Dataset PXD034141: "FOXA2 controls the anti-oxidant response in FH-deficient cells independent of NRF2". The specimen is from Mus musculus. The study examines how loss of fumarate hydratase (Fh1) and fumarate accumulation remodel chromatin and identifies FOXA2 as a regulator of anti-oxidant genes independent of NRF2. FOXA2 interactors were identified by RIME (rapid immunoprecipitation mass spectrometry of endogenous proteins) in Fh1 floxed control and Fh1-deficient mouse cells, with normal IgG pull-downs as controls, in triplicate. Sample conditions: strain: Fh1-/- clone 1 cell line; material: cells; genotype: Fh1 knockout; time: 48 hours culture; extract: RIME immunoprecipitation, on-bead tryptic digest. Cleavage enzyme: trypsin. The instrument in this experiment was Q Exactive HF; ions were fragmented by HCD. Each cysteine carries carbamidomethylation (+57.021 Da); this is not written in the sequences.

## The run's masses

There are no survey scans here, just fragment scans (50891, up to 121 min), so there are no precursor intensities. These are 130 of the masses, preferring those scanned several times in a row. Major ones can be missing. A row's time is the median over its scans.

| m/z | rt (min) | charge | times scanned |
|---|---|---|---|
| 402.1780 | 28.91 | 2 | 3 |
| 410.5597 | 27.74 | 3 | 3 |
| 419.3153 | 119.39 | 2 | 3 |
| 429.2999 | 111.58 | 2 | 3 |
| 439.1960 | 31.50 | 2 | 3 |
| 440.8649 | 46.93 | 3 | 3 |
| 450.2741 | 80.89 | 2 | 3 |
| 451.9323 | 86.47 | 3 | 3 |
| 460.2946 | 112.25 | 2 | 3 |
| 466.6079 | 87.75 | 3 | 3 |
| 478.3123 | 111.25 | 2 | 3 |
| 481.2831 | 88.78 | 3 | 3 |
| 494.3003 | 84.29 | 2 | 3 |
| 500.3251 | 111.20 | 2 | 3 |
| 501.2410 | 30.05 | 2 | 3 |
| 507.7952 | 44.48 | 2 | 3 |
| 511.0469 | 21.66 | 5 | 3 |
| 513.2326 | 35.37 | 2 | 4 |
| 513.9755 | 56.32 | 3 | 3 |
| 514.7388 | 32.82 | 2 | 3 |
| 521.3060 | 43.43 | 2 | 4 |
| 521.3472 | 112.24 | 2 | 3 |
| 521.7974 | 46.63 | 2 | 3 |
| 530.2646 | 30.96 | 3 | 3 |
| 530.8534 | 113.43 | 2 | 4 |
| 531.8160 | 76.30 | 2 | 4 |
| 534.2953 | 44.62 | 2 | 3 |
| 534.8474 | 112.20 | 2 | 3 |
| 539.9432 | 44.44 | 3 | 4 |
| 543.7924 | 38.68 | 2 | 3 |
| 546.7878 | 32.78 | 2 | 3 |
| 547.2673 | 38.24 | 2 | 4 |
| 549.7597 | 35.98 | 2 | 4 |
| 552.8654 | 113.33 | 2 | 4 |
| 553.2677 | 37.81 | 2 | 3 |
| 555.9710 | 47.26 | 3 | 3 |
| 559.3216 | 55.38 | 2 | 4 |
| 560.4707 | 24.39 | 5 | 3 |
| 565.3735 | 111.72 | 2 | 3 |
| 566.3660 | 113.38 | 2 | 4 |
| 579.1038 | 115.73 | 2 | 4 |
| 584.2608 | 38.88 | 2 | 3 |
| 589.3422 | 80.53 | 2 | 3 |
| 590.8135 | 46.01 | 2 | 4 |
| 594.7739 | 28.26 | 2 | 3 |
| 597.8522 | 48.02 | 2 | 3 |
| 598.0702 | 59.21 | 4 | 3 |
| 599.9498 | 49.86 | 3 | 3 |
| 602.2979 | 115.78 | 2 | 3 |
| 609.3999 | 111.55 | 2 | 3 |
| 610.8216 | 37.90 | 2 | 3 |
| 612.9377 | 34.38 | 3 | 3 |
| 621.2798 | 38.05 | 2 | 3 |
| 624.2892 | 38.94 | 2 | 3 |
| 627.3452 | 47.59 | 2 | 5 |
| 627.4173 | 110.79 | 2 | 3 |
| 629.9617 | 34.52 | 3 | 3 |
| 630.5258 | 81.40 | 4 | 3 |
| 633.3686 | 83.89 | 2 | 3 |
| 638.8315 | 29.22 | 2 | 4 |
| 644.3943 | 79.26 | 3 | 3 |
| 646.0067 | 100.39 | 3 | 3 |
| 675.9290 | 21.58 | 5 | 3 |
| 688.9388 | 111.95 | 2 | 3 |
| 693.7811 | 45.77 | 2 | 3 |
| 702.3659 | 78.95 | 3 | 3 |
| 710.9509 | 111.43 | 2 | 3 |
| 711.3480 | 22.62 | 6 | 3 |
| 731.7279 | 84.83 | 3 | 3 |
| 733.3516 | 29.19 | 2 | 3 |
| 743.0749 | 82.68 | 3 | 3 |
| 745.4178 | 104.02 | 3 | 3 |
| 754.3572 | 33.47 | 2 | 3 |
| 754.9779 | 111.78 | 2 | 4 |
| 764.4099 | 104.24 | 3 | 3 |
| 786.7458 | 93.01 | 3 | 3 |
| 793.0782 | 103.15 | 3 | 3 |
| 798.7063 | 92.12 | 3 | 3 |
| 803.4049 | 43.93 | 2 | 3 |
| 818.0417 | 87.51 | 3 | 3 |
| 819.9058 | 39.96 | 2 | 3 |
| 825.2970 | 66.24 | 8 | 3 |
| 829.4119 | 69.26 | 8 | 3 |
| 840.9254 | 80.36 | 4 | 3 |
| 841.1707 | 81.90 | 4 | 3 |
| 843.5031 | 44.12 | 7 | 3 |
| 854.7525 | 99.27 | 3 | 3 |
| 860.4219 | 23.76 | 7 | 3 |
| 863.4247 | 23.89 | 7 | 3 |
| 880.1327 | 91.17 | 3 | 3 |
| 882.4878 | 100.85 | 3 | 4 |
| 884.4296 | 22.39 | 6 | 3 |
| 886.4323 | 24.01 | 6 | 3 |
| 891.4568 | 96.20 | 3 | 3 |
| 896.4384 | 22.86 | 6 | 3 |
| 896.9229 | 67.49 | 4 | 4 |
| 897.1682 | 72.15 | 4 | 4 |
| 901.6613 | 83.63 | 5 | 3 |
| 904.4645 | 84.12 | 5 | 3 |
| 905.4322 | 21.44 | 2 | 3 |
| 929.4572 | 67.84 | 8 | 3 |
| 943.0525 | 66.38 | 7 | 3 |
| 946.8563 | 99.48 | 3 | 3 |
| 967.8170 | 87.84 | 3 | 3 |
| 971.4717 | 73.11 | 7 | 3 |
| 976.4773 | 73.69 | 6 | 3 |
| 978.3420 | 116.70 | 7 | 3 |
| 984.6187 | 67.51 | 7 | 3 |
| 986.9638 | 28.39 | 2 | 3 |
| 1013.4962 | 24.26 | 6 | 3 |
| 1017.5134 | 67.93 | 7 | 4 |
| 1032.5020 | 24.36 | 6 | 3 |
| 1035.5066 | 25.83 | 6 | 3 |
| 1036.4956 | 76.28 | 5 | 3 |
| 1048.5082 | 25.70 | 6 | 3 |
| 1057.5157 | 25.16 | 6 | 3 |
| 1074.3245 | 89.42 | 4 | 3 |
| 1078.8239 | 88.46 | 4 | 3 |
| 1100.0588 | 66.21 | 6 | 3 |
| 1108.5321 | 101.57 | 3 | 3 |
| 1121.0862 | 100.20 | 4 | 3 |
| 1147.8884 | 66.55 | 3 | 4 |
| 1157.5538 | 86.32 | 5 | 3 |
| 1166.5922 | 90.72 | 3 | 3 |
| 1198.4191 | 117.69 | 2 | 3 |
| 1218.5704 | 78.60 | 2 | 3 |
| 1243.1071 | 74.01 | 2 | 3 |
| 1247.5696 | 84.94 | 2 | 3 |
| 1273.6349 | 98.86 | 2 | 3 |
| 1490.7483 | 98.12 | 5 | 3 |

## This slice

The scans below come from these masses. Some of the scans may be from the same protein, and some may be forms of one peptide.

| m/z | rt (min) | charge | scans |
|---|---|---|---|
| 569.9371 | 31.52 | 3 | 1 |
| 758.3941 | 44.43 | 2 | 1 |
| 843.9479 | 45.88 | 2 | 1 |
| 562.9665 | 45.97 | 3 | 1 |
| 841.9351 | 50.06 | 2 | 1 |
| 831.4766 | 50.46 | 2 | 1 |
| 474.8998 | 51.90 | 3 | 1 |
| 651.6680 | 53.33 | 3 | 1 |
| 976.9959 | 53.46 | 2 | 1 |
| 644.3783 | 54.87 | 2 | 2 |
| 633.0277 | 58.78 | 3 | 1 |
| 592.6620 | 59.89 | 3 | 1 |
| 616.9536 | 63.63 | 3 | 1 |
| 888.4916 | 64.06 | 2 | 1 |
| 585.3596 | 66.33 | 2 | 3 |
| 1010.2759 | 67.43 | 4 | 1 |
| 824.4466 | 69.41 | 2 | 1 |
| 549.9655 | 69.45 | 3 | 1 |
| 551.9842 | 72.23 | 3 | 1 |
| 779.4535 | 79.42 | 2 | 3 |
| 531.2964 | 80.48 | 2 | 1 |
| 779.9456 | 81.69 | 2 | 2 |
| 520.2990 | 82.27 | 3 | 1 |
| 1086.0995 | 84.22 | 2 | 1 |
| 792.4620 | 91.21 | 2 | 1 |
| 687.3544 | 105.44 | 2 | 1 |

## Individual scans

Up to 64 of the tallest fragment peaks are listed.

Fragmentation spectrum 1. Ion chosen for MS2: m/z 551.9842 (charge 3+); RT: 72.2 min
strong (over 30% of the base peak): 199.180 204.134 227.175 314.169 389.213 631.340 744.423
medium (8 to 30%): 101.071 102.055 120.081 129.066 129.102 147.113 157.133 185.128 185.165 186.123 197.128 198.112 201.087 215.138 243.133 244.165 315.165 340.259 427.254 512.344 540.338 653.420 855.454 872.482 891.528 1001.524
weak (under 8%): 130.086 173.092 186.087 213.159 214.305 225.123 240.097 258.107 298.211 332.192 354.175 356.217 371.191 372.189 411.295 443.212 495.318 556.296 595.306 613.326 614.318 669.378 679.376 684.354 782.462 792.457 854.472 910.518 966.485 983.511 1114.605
Assigned peaks: 147.11 is y1 +K | 204.13 is y2 +G | 332.19 is y3 +Q | 389.21 is y4 +G | 631.34 is y5 +K(+114.03) | 744.42 is y6 +L | 872.48 is y7 +Q | 1001.52 is y8 +E | 1114.61 is y9 +L | 227.18 is b2 +IL | 340.26 is b3 +L | 411.30 is b4 +A | 540.34 is b5 +E | 653.42 is b6 +L | 782.46 is b7 +E | 910.52 is b8 +Q | 129.10 is y1-18 | 130.09 is y1-17 | 186.12 is y2-18 | 315.17 is y3-17 | 372.19 is y4-17 | 614.32 is y5-17 | 855.45 is y7-17 | 983.51 is y8-18 | 613.33 is y10-18(2+) | 199.18 is a2 | 512.34 is a5 | 157.13 is int LA-28 | 173.09 is int AE-28 | 185.13 is int LA | 186.09 is int GQ | 201.09 is int AE | 215.14 is int EL-28 | 225.12 is int EL-18 | 240.10 is int EQ-18 | 243.13 is int EL | 258.11 is int EQ | 298.21 is int LLA | 314.17 is int LAE | 356.22 is int LK(+114.03) | 371.19 is int LEQ | 427.25 is int LLAE | 443.21 is int AELE | 101.07 is immonium Q | 102.06 is immonium E
Sequence: ILLAELEQLK(+114.03)GQGK
Probability correct: 0.90

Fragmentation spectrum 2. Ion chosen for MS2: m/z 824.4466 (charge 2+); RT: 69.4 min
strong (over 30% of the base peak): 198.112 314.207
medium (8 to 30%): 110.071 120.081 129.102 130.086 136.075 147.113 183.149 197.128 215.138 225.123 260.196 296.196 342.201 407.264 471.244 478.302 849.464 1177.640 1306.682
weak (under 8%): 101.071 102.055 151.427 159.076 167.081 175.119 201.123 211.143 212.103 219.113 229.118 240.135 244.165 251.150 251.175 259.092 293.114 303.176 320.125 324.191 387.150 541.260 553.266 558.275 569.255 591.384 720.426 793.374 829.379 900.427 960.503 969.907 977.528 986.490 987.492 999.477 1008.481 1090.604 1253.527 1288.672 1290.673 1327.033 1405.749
Assigned peaks: 147.11 is y1 +K | 260.20 is y2 +L | 407.26 is y3 +F | 478.30 is y4 +A | 591.38 is y5 +I | 720.43 is y6 +E | 849.46 is y7 +E | 977.53 is y8 +Q | 1090.60 is y9 +L | 1177.64 is y10 +S | 1306.68 is y11 +E | 1405.75 is y12 +V | 342.20 is b2 +K(+114.03)V | 471.24 is b3 +E | 558.28 is b4 +S | 129.10 is y1-18 | 130.09 is y1-17 | 960.50 is y8-17 | 1288.67 is y11-18 | 324.19 is b2-18 | 215.14 is a1 | 314.21 is a2 | 201.12 is int SL | 219.11 is int AF | 229.12 is int VE | 259.09 is int EE | 387.15 is int QEE | 101.07 is immonium Q | 102.06 is immonium E | 120.08 is immonium F
Sequence: K(+114.03)VESLQEEIAFLK
Probability correct: 0.90

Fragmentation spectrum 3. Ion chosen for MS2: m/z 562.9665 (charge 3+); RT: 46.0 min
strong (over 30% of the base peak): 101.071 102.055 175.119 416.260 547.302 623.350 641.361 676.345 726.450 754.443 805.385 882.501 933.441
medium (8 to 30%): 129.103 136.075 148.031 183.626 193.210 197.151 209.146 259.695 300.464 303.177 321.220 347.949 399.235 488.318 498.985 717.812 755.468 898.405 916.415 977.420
Assigned peaks: 175.12 is y1 +R | 303.18 is y2 +Q | 416.26 is y3 +L | 547.30 is y4 +M | 676.35 is y5 +E | 805.39 is y6 +E | 933.44 is y7 +Q | 399.24 is b3 +LRE | 641.36 is b4 +K(+114.03) | 754.44 is b5 +L | 882.50 is b6 +Q | 916.42 is y7-17 | 623.35 is b4-18 | 726.45 is a5 | 101.07 is immonium Q | 102.06 is immonium E
Sequence: LREK(+114.03)LQEEMLQR
Probability correct: 0.90

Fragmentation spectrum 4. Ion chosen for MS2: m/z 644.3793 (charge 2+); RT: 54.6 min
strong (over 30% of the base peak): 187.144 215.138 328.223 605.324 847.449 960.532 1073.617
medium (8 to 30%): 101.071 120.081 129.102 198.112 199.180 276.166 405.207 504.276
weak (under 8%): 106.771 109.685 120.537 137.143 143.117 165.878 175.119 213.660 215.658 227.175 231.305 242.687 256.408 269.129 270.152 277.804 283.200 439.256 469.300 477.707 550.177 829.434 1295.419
Assigned peaks: 175.12 is y1 +R | 276.17 is y2 +T | 405.21 is y3 +E | 504.28 is y4 +V | 605.32 is y5 +T | 847.45 is y6 +K(+114.03) | 960.53 is y7 +I | 1073.62 is y8 +L | 215.14 is b2 +TL | 328.22 is b3 +L | 829.43 is y6-18 | 187.14 is a2 | 199.18 is int LL-28 | 227.18 is int LL | 469.30 is int LIK(+114.03)
Sequence: TLLIK(+114.03)TVETR
Probability correct: 0.90

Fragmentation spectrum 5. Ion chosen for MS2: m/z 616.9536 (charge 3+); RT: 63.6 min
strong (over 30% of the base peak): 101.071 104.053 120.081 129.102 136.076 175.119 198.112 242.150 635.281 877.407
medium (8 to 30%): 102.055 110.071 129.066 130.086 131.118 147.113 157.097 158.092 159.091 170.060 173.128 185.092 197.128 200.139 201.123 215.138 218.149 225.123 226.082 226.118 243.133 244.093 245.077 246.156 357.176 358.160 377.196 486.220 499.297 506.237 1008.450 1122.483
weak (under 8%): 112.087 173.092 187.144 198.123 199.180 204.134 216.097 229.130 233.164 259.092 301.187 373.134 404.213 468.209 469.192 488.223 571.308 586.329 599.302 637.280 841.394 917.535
Assigned peaks: 175.12 is y1 +R | 246.16 is y2 +A | 377.20 is y3 +M | 506.24 is y4 +E | 635.28 is y5 +E | 877.41 is y6 +K(+114.03) | 1008.45 is y7 +M | 1122.48 is y8 +N | 242.15 is b2 +LQ | 357.18 is b3 +D | 486.22 is b4 +E | 599.30 is b5 +I | 158.09 is y1-17 | 229.13 is y2-17 | 488.22 is y4-18 | 225.12 is b2-17 | 468.21 is b4-18 | 469.19 is b4-17 | 571.31 is a5 | 358.16 is int DEI | 373.13 is int QDE | 101.07 is immonium Q | 102.06 is immonium E | 104.05 is immonium M | 112.09 is immonium R-17
Sequence: LQDEIQNMK(+114.03)EEMAR
Probability correct: 0.90

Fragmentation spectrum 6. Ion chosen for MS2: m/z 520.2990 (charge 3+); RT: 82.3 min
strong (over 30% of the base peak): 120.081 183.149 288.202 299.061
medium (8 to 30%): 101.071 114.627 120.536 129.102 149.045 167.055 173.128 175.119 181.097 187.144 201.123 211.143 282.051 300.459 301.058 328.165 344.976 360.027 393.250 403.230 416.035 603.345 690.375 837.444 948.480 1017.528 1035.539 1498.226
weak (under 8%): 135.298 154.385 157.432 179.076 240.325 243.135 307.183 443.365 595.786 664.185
Assigned peaks: 175.12 is y1 +R | 288.20 is y2 +L | 403.23 is y3 +N(+0.98) | 603.35 is y5 +SL | 690.38 is y6 +S | 837.44 is y7 +F | 1035.54 is y9 +PT | 201.12 is b2 +IS | 1017.53 is y9-18 | 393.25 is b4-18 | 173.13 is a2 | 183.15 is int LP-28 | 211.14 is int LP | 120.08 is immonium F
Sequence: ISLPLPTFSSLN(+0.98)LR
Probability correct: 0.99

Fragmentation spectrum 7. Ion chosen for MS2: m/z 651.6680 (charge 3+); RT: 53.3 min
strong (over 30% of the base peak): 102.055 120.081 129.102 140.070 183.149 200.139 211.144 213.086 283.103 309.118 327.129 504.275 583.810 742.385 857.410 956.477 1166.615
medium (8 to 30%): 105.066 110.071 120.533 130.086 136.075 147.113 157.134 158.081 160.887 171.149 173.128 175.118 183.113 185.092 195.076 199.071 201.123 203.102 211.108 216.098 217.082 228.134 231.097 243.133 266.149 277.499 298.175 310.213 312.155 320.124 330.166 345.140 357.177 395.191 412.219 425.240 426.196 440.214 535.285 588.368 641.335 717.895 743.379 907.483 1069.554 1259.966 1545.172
Assigned peaks: 175.12 is y1 +R | 504.28 is y3 +SK(+114.03) | 641.34 is y4 +H | 742.39 is y5 +T | 857.41 is y6 +D | 956.48 is y7 +V | 1069.55 is y8 +L | 535.29 is y8(2+) | 1166.62 is y9 +P | 583.81 is y9(2+) | 231.10 is b2 +ET | 345.14 is b3 +N | 213.09 is b2-18 | 327.13 is b3-18 | 440.21 is b4-18 | 102.06 is a1 | 203.10 is a2 | 173.13 is int SL-28 | 183.11 is int SL-18 | 183.15 is int LP-28 | 199.07 is int ES-18 | 200.14 is int NL-28 | 201.12 is int SL | 211.14 is int LP | 216.10 is int TN | 217.08 is int ES | 228.13 is int NL | 243.13 is int LE | 298.18 is int SLP | 310.21 is int PLV | 312.16 is int SK(+114.03)-18 | 330.17 is int SK(+114.03) | 357.18 is int NLE | 425.24 is int PLVD | 110.07 is immonium H
Sequence: ETNLESLPLVDTHSK(+114.03)R
Probability correct: 0.90

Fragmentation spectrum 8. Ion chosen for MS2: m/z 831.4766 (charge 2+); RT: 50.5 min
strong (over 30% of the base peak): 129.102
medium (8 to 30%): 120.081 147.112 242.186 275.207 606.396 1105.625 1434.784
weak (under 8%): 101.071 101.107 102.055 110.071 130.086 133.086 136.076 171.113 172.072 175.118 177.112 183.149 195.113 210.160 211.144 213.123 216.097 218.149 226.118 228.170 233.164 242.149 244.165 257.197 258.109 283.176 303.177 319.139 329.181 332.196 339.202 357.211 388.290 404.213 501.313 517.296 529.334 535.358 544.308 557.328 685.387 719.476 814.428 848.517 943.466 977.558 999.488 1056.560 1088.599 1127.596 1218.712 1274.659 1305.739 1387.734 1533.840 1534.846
Assigned peaks: 147.11 is y1 +K | 275.21 is y2 +K | 388.29 is y3 +L | 535.36 is y4 +F | 606.40 is y5 +A | 719.48 is y6 +I | 848.52 is y7 +E | 977.56 is y8 +E | 1105.63 is y9 +Q | 1218.71 is y10 +L | 1305.74 is y11 +S | 1434.78 is y12 +E | 1533.84 is y13 +V | 228.17 is b2 +KV | 357.21 is b3 +E | 557.33 is b5 +SL | 685.39 is b6 +Q | 814.43 is b7 +E | 943.47 is b8 +E | 1056.56 is b9 +I | 1127.60 is b10 +A | 1274.66 is b11 +F | 1387.73 is b12 +L | 129.10 is y1-18 | 130.09 is y1-17 | 257.20 is y2-18 | 1088.60 is y9-17 | 544.31 is y9-18(2+) | 210.16 is b2-18 | 211.14 is b2-17 | 339.20 is b3-18 | 101.11 is a1 | 529.33 is a5 | 242.15 is int LQ | 242.19 is int LK | 258.11 is int QE | 329.18 is int SLQ | 332.20 is int IAF | 101.07 is immonium Q | 102.06 is immonium E | 120.08 is immonium F | 1534.85 is y13 M+1
Sequence: KVESLQEEIAFLKK
Probability correct: 0.99

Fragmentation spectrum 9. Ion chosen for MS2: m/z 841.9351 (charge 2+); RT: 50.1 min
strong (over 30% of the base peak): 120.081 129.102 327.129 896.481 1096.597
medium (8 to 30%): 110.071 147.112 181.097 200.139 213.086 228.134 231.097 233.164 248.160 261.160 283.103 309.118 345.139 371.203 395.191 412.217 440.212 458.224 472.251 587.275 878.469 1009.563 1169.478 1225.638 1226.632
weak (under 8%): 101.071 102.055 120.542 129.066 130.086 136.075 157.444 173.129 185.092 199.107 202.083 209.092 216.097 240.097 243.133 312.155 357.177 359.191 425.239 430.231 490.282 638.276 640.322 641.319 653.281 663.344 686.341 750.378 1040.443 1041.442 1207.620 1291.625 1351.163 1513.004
Against scan 7, the neutral mass is about 270.13 Da lighter. Shared peaks include that scan's b2 and b3. Shifted by that mass: scan 7's y4 to 371.20 (y3 here), y5 to 472.25 (y4 here), y7 to 686.34 (y6 here), y9 to 896.48 (y8 here).
Assigned peaks: 147.11 is y1 +K | 371.20 is y3 +HS | 472.25 is y4 +T | 686.34 is y6 +VD | 896.48 is y8 +PL | 1009.56 is y9 +L | 1225.64 is y11 +ES | 231.10 is b2 +ET | 345.14 is b3 +N | 458.22 is b4 +L | 129.10 is y1-18 | 130.09 is y1-17 | 878.47 is y8-18 | 1207.62 is y11-18 | 213.09 is b2-18 | 327.13 is b3-18 | 440.21 is b4-18 | 102.06 is a1 | 430.23 is a4 | 200.14 is int NL-28 | 216.10 is int TN | 228.13 is int NL | 243.13 is int LE | 357.18 is int NLE | 425.24 is int PLVD | 663.34 is int PLVDTH | 110.07 is immonium H | 1226.63 is y11 M+1
Sequence: ETNLESLPLVDTHSK
Probability correct: 0.99

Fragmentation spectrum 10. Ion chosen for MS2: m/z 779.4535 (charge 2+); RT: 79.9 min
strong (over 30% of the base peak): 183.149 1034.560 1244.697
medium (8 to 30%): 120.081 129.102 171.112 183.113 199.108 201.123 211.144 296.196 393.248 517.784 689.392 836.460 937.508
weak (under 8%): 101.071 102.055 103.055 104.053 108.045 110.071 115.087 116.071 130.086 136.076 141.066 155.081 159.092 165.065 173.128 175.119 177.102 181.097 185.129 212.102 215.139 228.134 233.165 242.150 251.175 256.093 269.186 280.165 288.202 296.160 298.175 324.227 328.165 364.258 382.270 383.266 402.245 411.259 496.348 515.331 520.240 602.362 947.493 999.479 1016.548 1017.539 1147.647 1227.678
Relative to scan 6, the neutral mass is about 0.98 Da lighter. Recurring here: that scan's b2, y1 and y2. Shifted by that mass: scan 6's y3 to 402.25, y5 to 602.36, y6 to 689.39, y7 to 836.46, y9 to 1034.56.
Assigned peaks: 175.12 is y1 +R | 288.20 is y2 +L | 402.25 is y3 +N | 515.33 is y4 +L | 602.36 is y5 +S | 689.39 is y6 +S | 836.46 is y7 +F | 937.51 is y8 +T | 1034.56 is y9 +P | 517.78 is y9(2+) | 1147.65 is y10 +L | 1244.70 is y11 +P | 201.12 is b2 +IS | 411.26 is b4 +LP | 1016.55 is y9-18 | 1017.54 is y9-17 | 1227.68 is y11-17 | 183.11 is b2-18 | 296.20 is b3-18 | 393.25 is b4-18 | 173.13 is a2 | 383.27 is a4 | 171.11 is int PT-28 | 181.10 is int PT-18 | 183.15 is int LP-28 | 199.11 is int PT | 211.14 is int LP | 228.13 is int LN | 280.17 is int SLP-18 | 298.18 is int SLP | 324.23 is int LPL | 520.24 is int PTFSS | 120.08 is immonium F
Sequence: ISLPLPTFSSLNLR
Probability correct: 0.99

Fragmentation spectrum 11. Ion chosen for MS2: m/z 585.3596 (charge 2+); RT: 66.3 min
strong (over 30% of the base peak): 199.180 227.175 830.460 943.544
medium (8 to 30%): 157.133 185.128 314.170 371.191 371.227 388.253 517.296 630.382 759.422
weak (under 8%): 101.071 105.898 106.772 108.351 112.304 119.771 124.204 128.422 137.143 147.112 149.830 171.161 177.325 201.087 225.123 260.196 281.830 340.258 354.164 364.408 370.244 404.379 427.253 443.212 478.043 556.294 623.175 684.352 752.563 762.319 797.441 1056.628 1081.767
Against scan 1, the neutral mass is about 484.23 Da lighter. Recurring here: that scan's b2, b3 and y1. Moved by the same mass: that scan's y6 to 260.20 (y2 here), y7 to 388.25 (y3 here), y8 to 517.30 (y4 here), y9 to 630.38 (y5 here).
Assigned peaks: 147.11 is y1 +K | 260.20 is y2 +L | 388.25 is y3 +Q | 517.30 is y4 +E | 630.38 is y5 +L | 759.42 is y6 +E | 830.46 is y7 +A | 943.54 is y8 +L | 1056.63 is y9 +L | 227.18 is b2 +IL | 340.26 is b3 +L | 370.24 is y3-18 | 371.23 is y3-17 | 199.18 is a2 | 157.13 is int LA-28 | 185.13 is int LA | 201.09 is int AE | 314.17 is int LAE | 371.19 is int LEQ | 427.25 is int LLAE | 443.21 is int AELE | 101.07 is immonium Q
Sequence: ILLAELEQLK
Probability correct: 0.99

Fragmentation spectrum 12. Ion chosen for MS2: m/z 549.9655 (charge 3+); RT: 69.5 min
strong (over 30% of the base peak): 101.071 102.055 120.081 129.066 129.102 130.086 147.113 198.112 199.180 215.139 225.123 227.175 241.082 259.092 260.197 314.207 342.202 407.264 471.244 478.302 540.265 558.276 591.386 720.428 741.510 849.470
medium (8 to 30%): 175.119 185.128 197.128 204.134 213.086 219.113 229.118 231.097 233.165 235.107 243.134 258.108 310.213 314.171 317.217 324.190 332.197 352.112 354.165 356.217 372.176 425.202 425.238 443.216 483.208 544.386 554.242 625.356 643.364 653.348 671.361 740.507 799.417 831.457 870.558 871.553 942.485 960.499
Same neutral mass as scan 2, at another charge and at about the same time. The peaks in common include that scan's b4, y1, y2, y3, y4, y5, y6 and y7.
Assigned peaks: 147.11 is y1 +K | 260.20 is y2 +L | 407.26 is y3 +F | 204.13 is y3(2+) | 478.30 is y4 +A | 591.39 is y5 +I | 720.43 is y6 +E | 849.47 is y7 +E | 425.24 is y7(2+) | 342.20 is b2 +K(+114.03)V | 471.24 is b3 +E | 558.28 is b4 +S | 671.36 is b5 +L | 799.42 is b6 +Q | 129.10 is y1-18 | 130.09 is y1-17 | 831.46 is y7-18 | 960.50 is y8-17 | 324.19 is b2-18 | 540.27 is b4-18 | 653.35 is b5-18 | 215.14 is a1 | 314.21 is a2 | 643.36 is a5 | 185.13 is int IA | 219.11 is int AF | 225.12 is int EI-18 | 229.12 is int VE | 231.10 is int EE-28 | 241.08 is int EE-18 | 243.13 is int EI | 258.11 is int QE | 259.09 is int EE | 314.17 is int EIA | 332.20 is int IAF | 354.17 is int EEI-18 | 372.18 is int EEI | 443.22 is int EEIA | 101.07 is immonium Q | 102.06 is immonium E | 120.08 is immonium F
Sequence: K(+114.03)VESLQEEIAFLK
Probability correct: 0.90

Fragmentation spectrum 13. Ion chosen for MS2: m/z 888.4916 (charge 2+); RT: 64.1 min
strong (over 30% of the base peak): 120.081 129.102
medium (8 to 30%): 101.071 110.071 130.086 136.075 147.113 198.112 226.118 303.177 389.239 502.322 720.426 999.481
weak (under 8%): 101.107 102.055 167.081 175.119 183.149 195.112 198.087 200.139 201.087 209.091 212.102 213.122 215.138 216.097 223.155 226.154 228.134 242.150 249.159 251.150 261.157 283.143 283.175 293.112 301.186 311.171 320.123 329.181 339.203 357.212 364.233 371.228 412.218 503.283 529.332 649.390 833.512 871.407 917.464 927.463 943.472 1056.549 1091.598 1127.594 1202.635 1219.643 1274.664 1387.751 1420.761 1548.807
Relative to scan 8, the neutral mass is about 114.03 Da heavier. Recurring here: scan 8's b3, b8, b9, b10, b11, b12 and y1. Shifted by that mass: that scan's y2 to 389.24, y3 to 502.32, y4 to 649.39, y5 to 720.43, y6 to 833.51.
Assigned peaks: 147.11 is y1 +K | 389.24 is y2 +K(+114.03) | 502.32 is y3 +L | 649.39 is y4 +F | 720.43 is y5 +A | 833.51 is y6 +I | 1091.60 is y8 +EE | 1219.64 is y9 +Q | 1548.81 is y12 +ESL | 357.21 is b3 +KVE | 943.47 is b8 | 1056.55 is b9 +I | 1127.59 is b10 +A | 1274.66 is b11 +F | 1387.75 is b12 +L | 129.10 is y1-18 | 130.09 is y1-17 | 371.23 is y2-18 | 1202.64 is y9-17 | 339.20 is b3-18 | 101.11 is a1 | 311.17 is int SLQ-18 | 329.18 is int SLQ | 503.28 is int FLK(+114.03) | 101.07 is immonium Q | 102.06 is immonium E | 120.08 is immonium F
Sequence: KVESLQEEIAFLK(+114.03)K
Probability correct: 0.90

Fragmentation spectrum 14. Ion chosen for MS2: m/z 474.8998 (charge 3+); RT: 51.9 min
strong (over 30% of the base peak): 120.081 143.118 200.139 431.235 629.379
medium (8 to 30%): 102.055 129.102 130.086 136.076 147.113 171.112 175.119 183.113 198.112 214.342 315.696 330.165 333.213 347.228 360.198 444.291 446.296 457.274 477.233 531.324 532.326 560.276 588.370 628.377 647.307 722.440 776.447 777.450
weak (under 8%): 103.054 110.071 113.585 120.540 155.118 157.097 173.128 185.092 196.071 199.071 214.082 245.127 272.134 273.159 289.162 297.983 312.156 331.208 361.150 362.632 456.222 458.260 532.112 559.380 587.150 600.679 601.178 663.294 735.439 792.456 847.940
Assigned peaks: 175.12 is y1 +R | 289.16 is y2 +N | 360.20 is y3 +A | 431.24 is y4 +A | 560.28 is y5 +E | 647.31 is y6 +S | 330.17 is b2 +SK(+114.03) | 477.23 is b3 +F | 663.29 is b5 +AD | 272.13 is y2-17 | 312.16 is b2-18 | 102.06 is immonium E | 120.08 is immonium F
Sequence: SK(+114.03)FADLSEAANR
Probability correct: 0.90

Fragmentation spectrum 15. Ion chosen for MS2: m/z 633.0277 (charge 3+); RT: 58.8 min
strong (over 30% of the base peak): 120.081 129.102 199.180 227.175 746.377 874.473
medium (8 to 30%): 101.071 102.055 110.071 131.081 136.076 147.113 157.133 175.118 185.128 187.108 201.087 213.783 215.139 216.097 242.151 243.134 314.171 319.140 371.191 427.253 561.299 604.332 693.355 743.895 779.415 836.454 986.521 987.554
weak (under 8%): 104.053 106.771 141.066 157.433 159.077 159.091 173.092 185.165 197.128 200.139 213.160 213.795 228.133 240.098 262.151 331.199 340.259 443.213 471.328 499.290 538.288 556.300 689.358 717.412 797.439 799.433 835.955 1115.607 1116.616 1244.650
Relative to scan 1, this peptide measures about 243.13 Da heavier. Recurring here: scan 1's b2 and b3. Shifted by that mass: that scan's y5 to 874.47 (y7 here), y6 to 987.55 (y8 here), y7 to 1115.61 (y9 here), y8 to 1244.65 (y10 here).
Assigned peaks: 175.12 is y1 +R | 262.15 is y2 +S | 561.30 is y4 +GK(+114.03) | 689.36 is y5 +Q | 746.38 is y6 +G | 874.47 is y7 +K | 987.55 is y8 +L | 1115.61 is y9 +Q | 1244.65 is y10 +E | 743.90 is y12(2+) +EL | 779.42 is y13(2+) +A | 835.96 is y14(2+) +L | 227.18 is b2 +IL | 340.26 is b3 +L | 199.18 is a2 | 314.17 is int LAE | 371.19 is int LEQ | 427.25 is int LLAE | 443.21 is int AELE | 101.07 is immonium Q | 102.06 is immonium E | 1116.62 is y9 M+1
Sequence: ILLAELEQLKGQGK(+114.03)SR
Probability correct: 0.90

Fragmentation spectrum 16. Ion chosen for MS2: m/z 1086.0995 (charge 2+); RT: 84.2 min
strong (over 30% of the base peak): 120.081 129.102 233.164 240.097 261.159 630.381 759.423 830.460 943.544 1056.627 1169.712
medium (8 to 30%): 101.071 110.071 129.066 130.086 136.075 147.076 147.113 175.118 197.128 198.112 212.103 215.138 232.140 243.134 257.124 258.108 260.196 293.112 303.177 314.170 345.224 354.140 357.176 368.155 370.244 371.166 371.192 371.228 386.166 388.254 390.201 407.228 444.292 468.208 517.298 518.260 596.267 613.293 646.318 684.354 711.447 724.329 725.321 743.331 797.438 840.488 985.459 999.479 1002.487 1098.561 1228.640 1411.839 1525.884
Against scan 11, the neutral mass is about 1001.48 Da heavier. Recurring here: scan 11's y2, y3, y4, y5, y6, y7, y8 and y9.
Assigned peaks: 147.11 is y1 +K | 260.20 is y2 +L | 388.25 is y3 +Q | 517.30 is y4 +E | 630.38 is y5 +L | 759.42 is y6 +E | 830.46 is y7 +A | 943.54 is y8 +L | 1056.63 is y9 +L | 1169.71 is y10 +I | 1411.84 is y11 +K(+114.03) | 1525.88 is y12 +N | 261.16 is b2 +FL | 390.20 is b3 +E | 518.26 is b4 +Q | 646.32 is b5 +Q | 1002.49 is b7 +NK(+114.03) | 129.10 is y1-18 | 130.09 is y1-17 | 370.24 is y3-18 | 371.23 is y3-17 | 743.33 is b6-17 | 985.46 is b7-17 | 233.16 is a2 | 215.14 is int LE-28 | 240.10 is int EQ-18 | 243.13 is int LE | 257.12 is int QQ | 258.11 is int EQ | 314.17 is int LAE | 357.18 is int NK(+114.03) | 368.16 is int EQQ-18 | 371.17 is int QQN | 371.19 is int LEQ | 386.17 is int EQQ | 613.29 is int QQNK(+114.03) | 101.07 is immonium Q | 120.08 is immonium F
Sequence: FLEQQNK(+114.03)ILLAELEQLK
Probability correct: 0.90

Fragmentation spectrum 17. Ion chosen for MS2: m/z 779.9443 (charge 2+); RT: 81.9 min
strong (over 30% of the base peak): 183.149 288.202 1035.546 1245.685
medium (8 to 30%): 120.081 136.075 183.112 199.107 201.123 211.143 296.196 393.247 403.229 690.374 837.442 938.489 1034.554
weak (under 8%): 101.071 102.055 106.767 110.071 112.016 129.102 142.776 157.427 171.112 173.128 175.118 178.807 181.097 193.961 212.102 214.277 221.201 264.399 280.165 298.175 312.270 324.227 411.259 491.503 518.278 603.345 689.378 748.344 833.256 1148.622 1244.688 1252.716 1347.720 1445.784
Same neutral mass as scan 6, at another charge and at about the same time. The peaks in common include scan 6's b2, y1, y2, y3, y5, y6, y7 and y9.
Assigned peaks: 175.12 is y1 +R | 288.20 is y2 +L | 403.23 is y3 +N(+0.98) | 603.35 is y5 +SL | 690.37 is y6 +S | 837.44 is y7 +F | 938.49 is y8 +T | 1035.55 is y9 +P | 518.28 is y9(2+) | 1148.62 is y10 +L | 1245.69 is y11 +P | 1445.78 is y13 +SL | 201.12 is b2 +IS | 411.26 is b4 +LP | 183.11 is b2-18 | 296.20 is b3-18 | 393.25 is b4-18 | 173.13 is a2 | 171.11 is int PT-28 | 181.10 is int PT-18 | 183.15 is int LP-28 | 199.11 is int PT | 211.14 is int LP | 280.17 is int SLP-18 | 298.18 is int SLP | 324.23 is int LPL | 120.08 is immonium F
Sequence: ISLPLPTFSSLN(+0.98)LR
Probability correct: 0.99

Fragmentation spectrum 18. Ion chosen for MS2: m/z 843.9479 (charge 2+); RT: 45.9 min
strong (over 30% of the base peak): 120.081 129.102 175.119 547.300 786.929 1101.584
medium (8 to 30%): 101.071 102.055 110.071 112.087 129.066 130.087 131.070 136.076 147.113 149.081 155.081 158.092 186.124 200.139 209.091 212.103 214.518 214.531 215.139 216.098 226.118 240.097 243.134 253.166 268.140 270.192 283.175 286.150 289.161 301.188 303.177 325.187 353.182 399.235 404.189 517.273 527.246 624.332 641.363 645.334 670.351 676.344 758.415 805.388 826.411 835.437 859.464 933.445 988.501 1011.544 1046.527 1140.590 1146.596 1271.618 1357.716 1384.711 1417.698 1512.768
Same neutral mass as scan 3, in a different charge state and at about the same time. Recurring here: scan 3's b3, b4, y1, y2, y4, y5, y6 and y7.
Assigned peaks: 175.12 is y1 +R | 303.18 is y2 +Q | 547.30 is y4 +ML | 676.34 is y5 +E | 805.39 is y6 +E | 933.45 is y7 +Q | 1046.53 is y8 +L | 1417.70 is y10 +EK(+114.03) | 270.19 is b2 +LR | 399.24 is b3 +E | 641.36 is b4 +K(+114.03) | 1011.54 is b7 +LQE | 1140.59 is b8 +E | 1271.62 is b9 +M | 1384.71 is b10 +L | 1512.77 is b11 +Q | 158.09 is y1-17 | 286.15 is y2-17 | 253.17 is b2-17 | 624.33 is b4-17 | 835.44 is parent-17(2+) | 101.07 is immonium Q | 102.06 is immonium E | 112.09 is immonium R-17
Sequence: LREK(+114.03)LQEEMLQR
Probability correct: 0.90

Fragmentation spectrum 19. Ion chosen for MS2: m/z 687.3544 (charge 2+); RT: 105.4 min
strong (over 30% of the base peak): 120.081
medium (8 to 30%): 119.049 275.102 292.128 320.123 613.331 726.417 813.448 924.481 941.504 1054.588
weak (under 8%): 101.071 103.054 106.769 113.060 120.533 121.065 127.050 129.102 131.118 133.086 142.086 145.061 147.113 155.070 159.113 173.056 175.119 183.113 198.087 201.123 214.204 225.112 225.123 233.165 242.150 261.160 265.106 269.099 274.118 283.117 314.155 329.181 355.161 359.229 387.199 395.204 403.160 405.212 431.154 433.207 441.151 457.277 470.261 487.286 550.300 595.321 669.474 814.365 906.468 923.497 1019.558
Assigned peaks: 147.11 is y1 +K | 941.50 is y8 | 1054.59 is y9 +L | 173.06 is b2 +GD | 320.12 is b3 +F | 433.21 is b4 +L | 129.10 is y1-18 | 613.33 is y5-18 | 923.50 is y8-18 | 924.48 is y8-17 | 145.06 is a2 | 292.13 is a3 | 405.21 is a4 | 233.17 is int FL-28 | 261.16 is int FL | 101.07 is immonium Q | 120.08 is immonium F
Sequence: GDFLNVPLEQNK
Probability correct: 0.50
Close rivals: none of these (0.50)

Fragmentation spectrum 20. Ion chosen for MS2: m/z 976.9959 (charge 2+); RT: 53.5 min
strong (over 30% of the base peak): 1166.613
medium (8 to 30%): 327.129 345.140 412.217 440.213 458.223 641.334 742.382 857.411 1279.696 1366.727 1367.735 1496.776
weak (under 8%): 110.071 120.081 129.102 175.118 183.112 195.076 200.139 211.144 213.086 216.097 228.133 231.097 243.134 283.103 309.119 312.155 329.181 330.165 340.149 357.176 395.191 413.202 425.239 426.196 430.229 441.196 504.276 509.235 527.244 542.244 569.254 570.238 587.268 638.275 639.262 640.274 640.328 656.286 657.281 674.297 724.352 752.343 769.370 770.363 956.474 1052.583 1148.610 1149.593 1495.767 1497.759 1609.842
The same neutral mass as scan 7, in a different charge state and at about the same time. Recurring here: that scan's b3, y1, y3, y4, y5, y6, y7 and y9.
Assigned peaks: 175.12 is y1 +R | 504.28 is y3 +SK(+114.03) | 641.33 is y4 +H | 742.38 is y5 +T | 857.41 is y6 +D | 956.47 is y7 +V | 1166.61 is y9 +PL | 1279.70 is y10 +L | 1366.73 is y11 +S | 1495.77 is y12 +E | 231.10 is b2 +ET | 345.14 is b3 +N | 458.22 is b4 +L | 587.27 is b5 +E | 674.30 is b6 +S | 1148.61 is y9-18 | 1149.59 is y9-17 | 213.09 is b2-18 | 327.13 is b3-18 | 440.21 is b4-18 | 441.20 is b4-17 | 569.25 is b5-18 | 570.24 is b5-17 | 656.29 is b6-18 | 769.37 is b7-18 | 430.23 is a4 | 200.14 is int NL-28 | 211.14 is int LP | 216.10 is int TN | 228.13 is int NL | 243.13 is int LE | 312.16 is int SK(+114.03)-18 | 329.18 is int TNL | 330.17 is int SK(+114.03) | 357.18 is int NLE | 425.24 is int PLVD | 110.07 is immonium H | 1367.74 is y11 M+1
Sequence: ETNLESLPLVDTHSK(+114.03)R
Probability correct: 0.90

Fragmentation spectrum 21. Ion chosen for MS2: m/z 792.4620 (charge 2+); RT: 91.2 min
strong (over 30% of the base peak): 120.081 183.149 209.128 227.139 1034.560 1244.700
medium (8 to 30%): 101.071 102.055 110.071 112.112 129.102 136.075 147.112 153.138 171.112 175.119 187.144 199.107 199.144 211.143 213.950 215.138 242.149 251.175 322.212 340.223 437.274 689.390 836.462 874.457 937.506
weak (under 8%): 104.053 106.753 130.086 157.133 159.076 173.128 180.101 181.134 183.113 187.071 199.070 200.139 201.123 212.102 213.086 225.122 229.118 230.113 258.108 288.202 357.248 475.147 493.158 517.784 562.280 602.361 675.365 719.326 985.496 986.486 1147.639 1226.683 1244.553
Against scan 10, the neutral mass is about 26.02 Da heavier. Shared peaks include scan 10's y5, y6, y7, y8, y9, y9(2+), y10 and y11. Shifted by that mass: scan 10's b2 to 227.14, b4 to 437.27.
Assigned peaks: 175.12 is y1 +R | 288.20 is y2 +L | 602.36 is y5 +SLN | 689.39 is y6 +S | 836.46 is y7 +F | 937.51 is y8 +T | 1034.56 is y9 +P | 517.78 is y9(2+) | 1147.64 is y10 +L | 1244.70 is y11 +P | 227.14 is b2 +(+26.02)-IS | 340.22 is b3 +L | 437.27 is b4 +P | 1226.68 is y11-18 | 209.13 is b2-18 | 322.21 is b3-18 | 112.11 is a1 | 199.14 is a2 | 171.11 is int PT-28 | 173.13 is int SL-28 | 183.11 is int SL-18 | 183.15 is int LP-28 | 199.11 is int PT | 201.12 is int SL | 211.14 is int LP | 120.08 is immonium F
Sequence: (+26.02)-ISLPLPTFSSLNLR
Probability correct: 0.90

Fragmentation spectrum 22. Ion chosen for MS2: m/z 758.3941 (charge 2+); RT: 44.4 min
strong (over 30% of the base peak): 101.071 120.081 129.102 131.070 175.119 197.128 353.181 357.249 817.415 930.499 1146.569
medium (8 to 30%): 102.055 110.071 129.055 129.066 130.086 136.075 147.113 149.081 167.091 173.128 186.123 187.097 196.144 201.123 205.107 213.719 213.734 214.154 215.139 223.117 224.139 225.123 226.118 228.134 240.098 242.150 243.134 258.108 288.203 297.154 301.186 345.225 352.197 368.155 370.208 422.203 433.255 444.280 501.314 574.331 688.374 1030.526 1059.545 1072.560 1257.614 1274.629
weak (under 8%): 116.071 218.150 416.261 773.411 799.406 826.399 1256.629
Assigned peaks: 175.12 is y1 +R | 288.20 is y2 +L | 416.26 is y3 +Q | 574.33 is y5 +SA | 688.37 is y6 +N | 817.42 is y7 +E | 930.50 is y8 +I | 1059.55 is y9 +E | 1146.57 is y10 +S | 1274.63 is y11 +Q | 242.15 is b2 +QL | 370.21 is b3 +Q | 799.41 is y7-18 | 1256.63 is y11-18 | 1257.61 is y11-17 | 224.14 is b2-18 | 225.12 is b2-17 | 352.20 is b3-18 | 353.18 is b3-17 | 101.07 is a1 | 214.15 is a2 | 102.06 is immonium E
Sequence: QLQSEIENSAQLR
Probability correct: 0.99

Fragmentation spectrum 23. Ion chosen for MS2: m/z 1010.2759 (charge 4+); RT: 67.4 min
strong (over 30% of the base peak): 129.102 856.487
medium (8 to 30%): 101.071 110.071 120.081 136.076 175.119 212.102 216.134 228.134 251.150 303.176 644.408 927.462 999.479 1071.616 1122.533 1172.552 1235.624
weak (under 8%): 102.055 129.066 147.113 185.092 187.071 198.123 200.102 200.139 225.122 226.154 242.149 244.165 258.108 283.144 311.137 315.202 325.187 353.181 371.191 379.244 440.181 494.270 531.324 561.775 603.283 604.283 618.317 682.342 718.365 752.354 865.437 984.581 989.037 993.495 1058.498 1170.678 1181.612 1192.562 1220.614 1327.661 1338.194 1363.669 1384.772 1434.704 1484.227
Assigned peaks: 175.12 is y1 +R | 531.32 is y5 | 644.41 is y6 +L | 856.49 is y8 +PD | 984.58 is y9 +K | 1071.62 is y10 +S | 1170.68 is y11 +V | 1384.77 is y13 +VD | 989.04 is y18(2+) | 1181.61 is y21(2+) +QEQ | 1338.19 is y24(2+) +AQ(+0.98)I | 1220.61 is y32(3+) | 379.24 is b3 +KLH | 494.27 is b4 +D | 752.35 is b6 +EE | 865.44 is b7 +I | 993.50 is b8 +Q | 1122.53 is b9 +E | 561.78 is b9(2+) | 1235.62 is b10 +L | 618.32 is b10(2+) | 1363.67 is b11 +Q | 682.34 is b11(2+) | 1434.70 is b12 +A | 1327.66 is b22(2+) | 1484.23 is b25(2+) +VDV | 198.12 is int SK-18 | 200.10 is int QA | 200.14 is int VQ-28 | 216.13 is int SK | 226.15 is int KP | 228.13 is int VQ | 242.15 is int IQ | 251.15 is int LH | 258.11 is int QE | 315.20 is int VSK | 353.18 is int EIQ-18 | 371.19 is int EIQ | 101.07 is immonium Q | 102.06 is immonium E | 110.07 is immonium H
Sequence: KLHDEEIQELQAQ(+0.98)IQEQHVQIDVDVSKPDLTAALR
Probability correct: 0.45
Close rivals: KLHDEEIQELQAQIQEQHVQIDVDVSKPDLTAALR at M+1 (0.25); KLHDEEIQELQAQIQ(+0.98)EQHVQIDVDVSKPDLTAALR (0.10); KLHDEEIQELQAQIQEQ(+0.98)HVQIDVDVSKPDLTAALR (0.10)

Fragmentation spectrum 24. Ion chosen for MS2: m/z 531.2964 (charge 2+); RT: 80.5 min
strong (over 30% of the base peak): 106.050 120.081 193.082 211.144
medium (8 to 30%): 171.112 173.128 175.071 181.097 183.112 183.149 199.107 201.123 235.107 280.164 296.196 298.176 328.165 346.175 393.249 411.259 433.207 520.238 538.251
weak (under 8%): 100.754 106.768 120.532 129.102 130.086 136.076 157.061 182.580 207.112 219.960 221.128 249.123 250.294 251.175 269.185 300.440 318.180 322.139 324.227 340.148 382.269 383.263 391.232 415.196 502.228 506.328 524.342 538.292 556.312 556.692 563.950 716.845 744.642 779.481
Against scan 10, the neutral mass is about 496.31 Da lighter. Recurring here: scan 10's b2 and b4. Moved by the same mass: that scan's y5 to 106.05 (y1 here), y6 to 193.08 (y2 here), y7 to 340.15 (y3 here), y9 to 538.25 (y5 here).
Assigned peaks: 106.05 is y1 +S | 193.08 is y2 +S | 340.15 is y3 +F | 538.25 is y5 +PT | 201.12 is b2 +IS | 411.26 is b4 +LP | 524.34 is b5 +L | 175.07 is y2-18 | 322.14 is y3-18 | 520.24 is y5-18 | 183.11 is b2-18 | 296.20 is b3-18 | 393.25 is b4-18 | 506.33 is b5-18 | 173.13 is a2 | 383.26 is a4 | 171.11 is int PT-28 | 181.10 is int PT-18 | 183.15 is int LP-28 | 199.11 is int PT | 207.11 is int FS-28 | 211.14 is int LP | 221.13 is int TF-28 | 235.11 is int FS | 249.12 is int TF | 280.16 is int SLP-18 | 298.18 is int SLP | 324.23 is int LPL | 328.17 is int PTF-18 | 346.18 is int PTF | 433.21 is int PTFS | 556.31 is int PLPTF | 120.08 is immonium F
Sequence: ISLPLPTFSS
Probability correct: 0.98

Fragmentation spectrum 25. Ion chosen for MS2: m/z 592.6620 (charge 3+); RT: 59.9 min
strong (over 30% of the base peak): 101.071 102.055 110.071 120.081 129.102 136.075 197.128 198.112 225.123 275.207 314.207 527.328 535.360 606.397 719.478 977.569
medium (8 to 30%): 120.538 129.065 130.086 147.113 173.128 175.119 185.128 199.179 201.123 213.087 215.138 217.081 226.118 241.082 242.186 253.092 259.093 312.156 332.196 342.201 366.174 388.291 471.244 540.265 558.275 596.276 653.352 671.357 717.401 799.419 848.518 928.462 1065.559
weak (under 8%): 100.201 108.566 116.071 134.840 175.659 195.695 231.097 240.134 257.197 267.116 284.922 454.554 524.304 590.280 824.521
Against scan 8, the neutral mass is about 114.03 Da heavier. Shared peaks include that scan's y1, y2, y3, y4, y5, y6, y7 and y8. Moved by the same mass: that scan's b2 to 342.20, b3 to 471.24, b5 to 671.36, b6 to 799.42, b7 to 928.46.
Assigned peaks: 147.11 is y1 +K | 275.21 is y2 +K | 388.29 is y3 +L | 535.36 is y4 +F | 606.40 is y5 +A | 719.48 is y6 +I | 848.52 is y7 +E | 977.57 is y8 +E | 342.20 is b2 +K(+114.03)V | 471.24 is b3 +E | 558.28 is b4 +S | 671.36 is b5 +L | 799.42 is b6 +Q | 928.46 is b7 +E | 129.10 is y1-18 | 130.09 is y1-17 | 257.20 is y2-18 | 540.27 is b4-18 | 653.35 is b5-18 | 215.14 is a1 | 314.21 is a2 | 173.13 is int SL-28 | 185.13 is int IA | 201.12 is int SL | 217.08 is int ES | 231.10 is int EE-28 | 241.08 is int EE-18 | 242.19 is int LK | 259.09 is int EE | 332.20 is int IAF | 101.07 is immonium Q | 102.06 is immonium E | 120.08 is immonium F
Sequence: K(+114.03)VESLQEEIAFLKK
Probability correct: 0.85
Close rivals: none of these (0.15)

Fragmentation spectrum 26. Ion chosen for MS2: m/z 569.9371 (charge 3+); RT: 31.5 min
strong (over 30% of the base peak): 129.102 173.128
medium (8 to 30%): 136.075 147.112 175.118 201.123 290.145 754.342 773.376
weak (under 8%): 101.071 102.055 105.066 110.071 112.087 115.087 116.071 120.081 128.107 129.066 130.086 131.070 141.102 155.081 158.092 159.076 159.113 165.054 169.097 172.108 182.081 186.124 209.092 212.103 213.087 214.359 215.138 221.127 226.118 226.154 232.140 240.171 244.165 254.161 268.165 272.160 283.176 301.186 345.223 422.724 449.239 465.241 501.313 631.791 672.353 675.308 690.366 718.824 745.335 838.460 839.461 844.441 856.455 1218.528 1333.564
Assigned peaks: 175.12 is y1 +R | 290.15 is y2 +D | 773.38 is y7 | 465.24 is y8(2+) +R | 631.79 is y11(2+) +SMD | 675.31 is y12(2+) +S | 718.82 is y13(2+) +S | 754.34 is y14(2+) +A | 201.12 is b2 +SI | 272.16 is b3 +A | 158.09 is y1-17 | 745.34 is y14-18(2+) | 173.13 is a2 | 244.17 is a3 | 159.08 is int AS | 254.16 is int RP | 102.06 is immonium E | 112.09 is immonium R-17
Sequence: SIASSSMDRPVSAEDR
Probability correct: 0.99

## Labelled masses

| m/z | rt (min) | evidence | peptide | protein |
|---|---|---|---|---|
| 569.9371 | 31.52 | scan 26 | SIASSSMDRPVSAEDR | Ofd1 |
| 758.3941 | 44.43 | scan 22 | QLQSEIENSAQLR | Ofd1 |
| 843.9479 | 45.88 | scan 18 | LREK(+114.03)LQEEMLQR | Vim |
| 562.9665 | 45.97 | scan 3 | LREK(+114.03)LQEEMLQR | Vim |
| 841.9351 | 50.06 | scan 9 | ETNLESLPLVDTHSK | Vim |
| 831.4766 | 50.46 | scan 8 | KVESLQEEIAFLKK | Vim |
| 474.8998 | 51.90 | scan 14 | SK(+114.03)FADLSEAANR | Vim |
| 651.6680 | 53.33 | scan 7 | ETNLESLPLVDTHSK(+114.03)R | Vim |
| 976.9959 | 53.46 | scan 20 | ETNLESLPLVDTHSK(+114.03)R | Vim |
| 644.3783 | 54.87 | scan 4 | TLLIK(+114.03)TVETR | Vim |
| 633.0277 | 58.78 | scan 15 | ILLAELEQLKGQGK(+114.03)SR | Vim |
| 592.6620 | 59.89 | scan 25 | K(+114.03)VESLQEEIAFLKK | Vim |
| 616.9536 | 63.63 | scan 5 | LQDEIQNMK(+114.03)EEMAR | Vim |
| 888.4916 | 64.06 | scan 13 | KVESLQEEIAFLK(+114.03)K | Vim |
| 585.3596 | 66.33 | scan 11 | ILLAELEQLK | Vim |
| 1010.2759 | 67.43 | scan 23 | KLHDEEIQELQAQ(+0.98)IQEQHVQIDVDVSKPDLTAALR (modification uncertain) | Vim |
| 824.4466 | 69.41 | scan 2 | K(+114.03)VESLQEEIAFLK | Vim |
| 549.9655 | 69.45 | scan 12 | K(+114.03)VESLQEEIAFLK | Vim |
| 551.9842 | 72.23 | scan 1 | ILLAELEQLK(+114.03)GQGK | Vim |
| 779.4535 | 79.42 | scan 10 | ISLPLPTFSSLNLR | Vim |
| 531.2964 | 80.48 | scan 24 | ISLPLPTFSS | Vim |
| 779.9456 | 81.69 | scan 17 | ISLPLPTFSSLN(+0.98)LR | Vim |
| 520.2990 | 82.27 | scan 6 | ISLPLPTFSSLN(+0.98)LR | Vim |
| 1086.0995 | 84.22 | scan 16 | FLEQQNK(+114.03)ILLAELEQLK | Vim |
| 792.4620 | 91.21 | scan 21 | (+26.02)-ISLPLPTFSSLNLR | Vim |
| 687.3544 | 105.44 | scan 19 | GDFLNVPLEQNK (uncertain) | Ofd1, if the peptide is right |

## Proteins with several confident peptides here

- Scans 1, 2, 3, 4, 5, 6, 7, 8, 9, 10, 11, 12, 13, 14, 15, 16, 17, 18, 20, 21, 23, 24 and 25: 15 peptides of Vimentin (Vim, P20152). These scans cover residues 123-145, 185-196, 223-270, 293-304, 365-378 and 411-450 of its 466 residues.
- Scans 22 and 26: 2 peptides of Centriole and centriolar satellite protein OFD1 (Ofd1, Q80Z25). These scans cover residues 510-522 and 682-697 of its 1017 residues. Scan 19 may belong here too.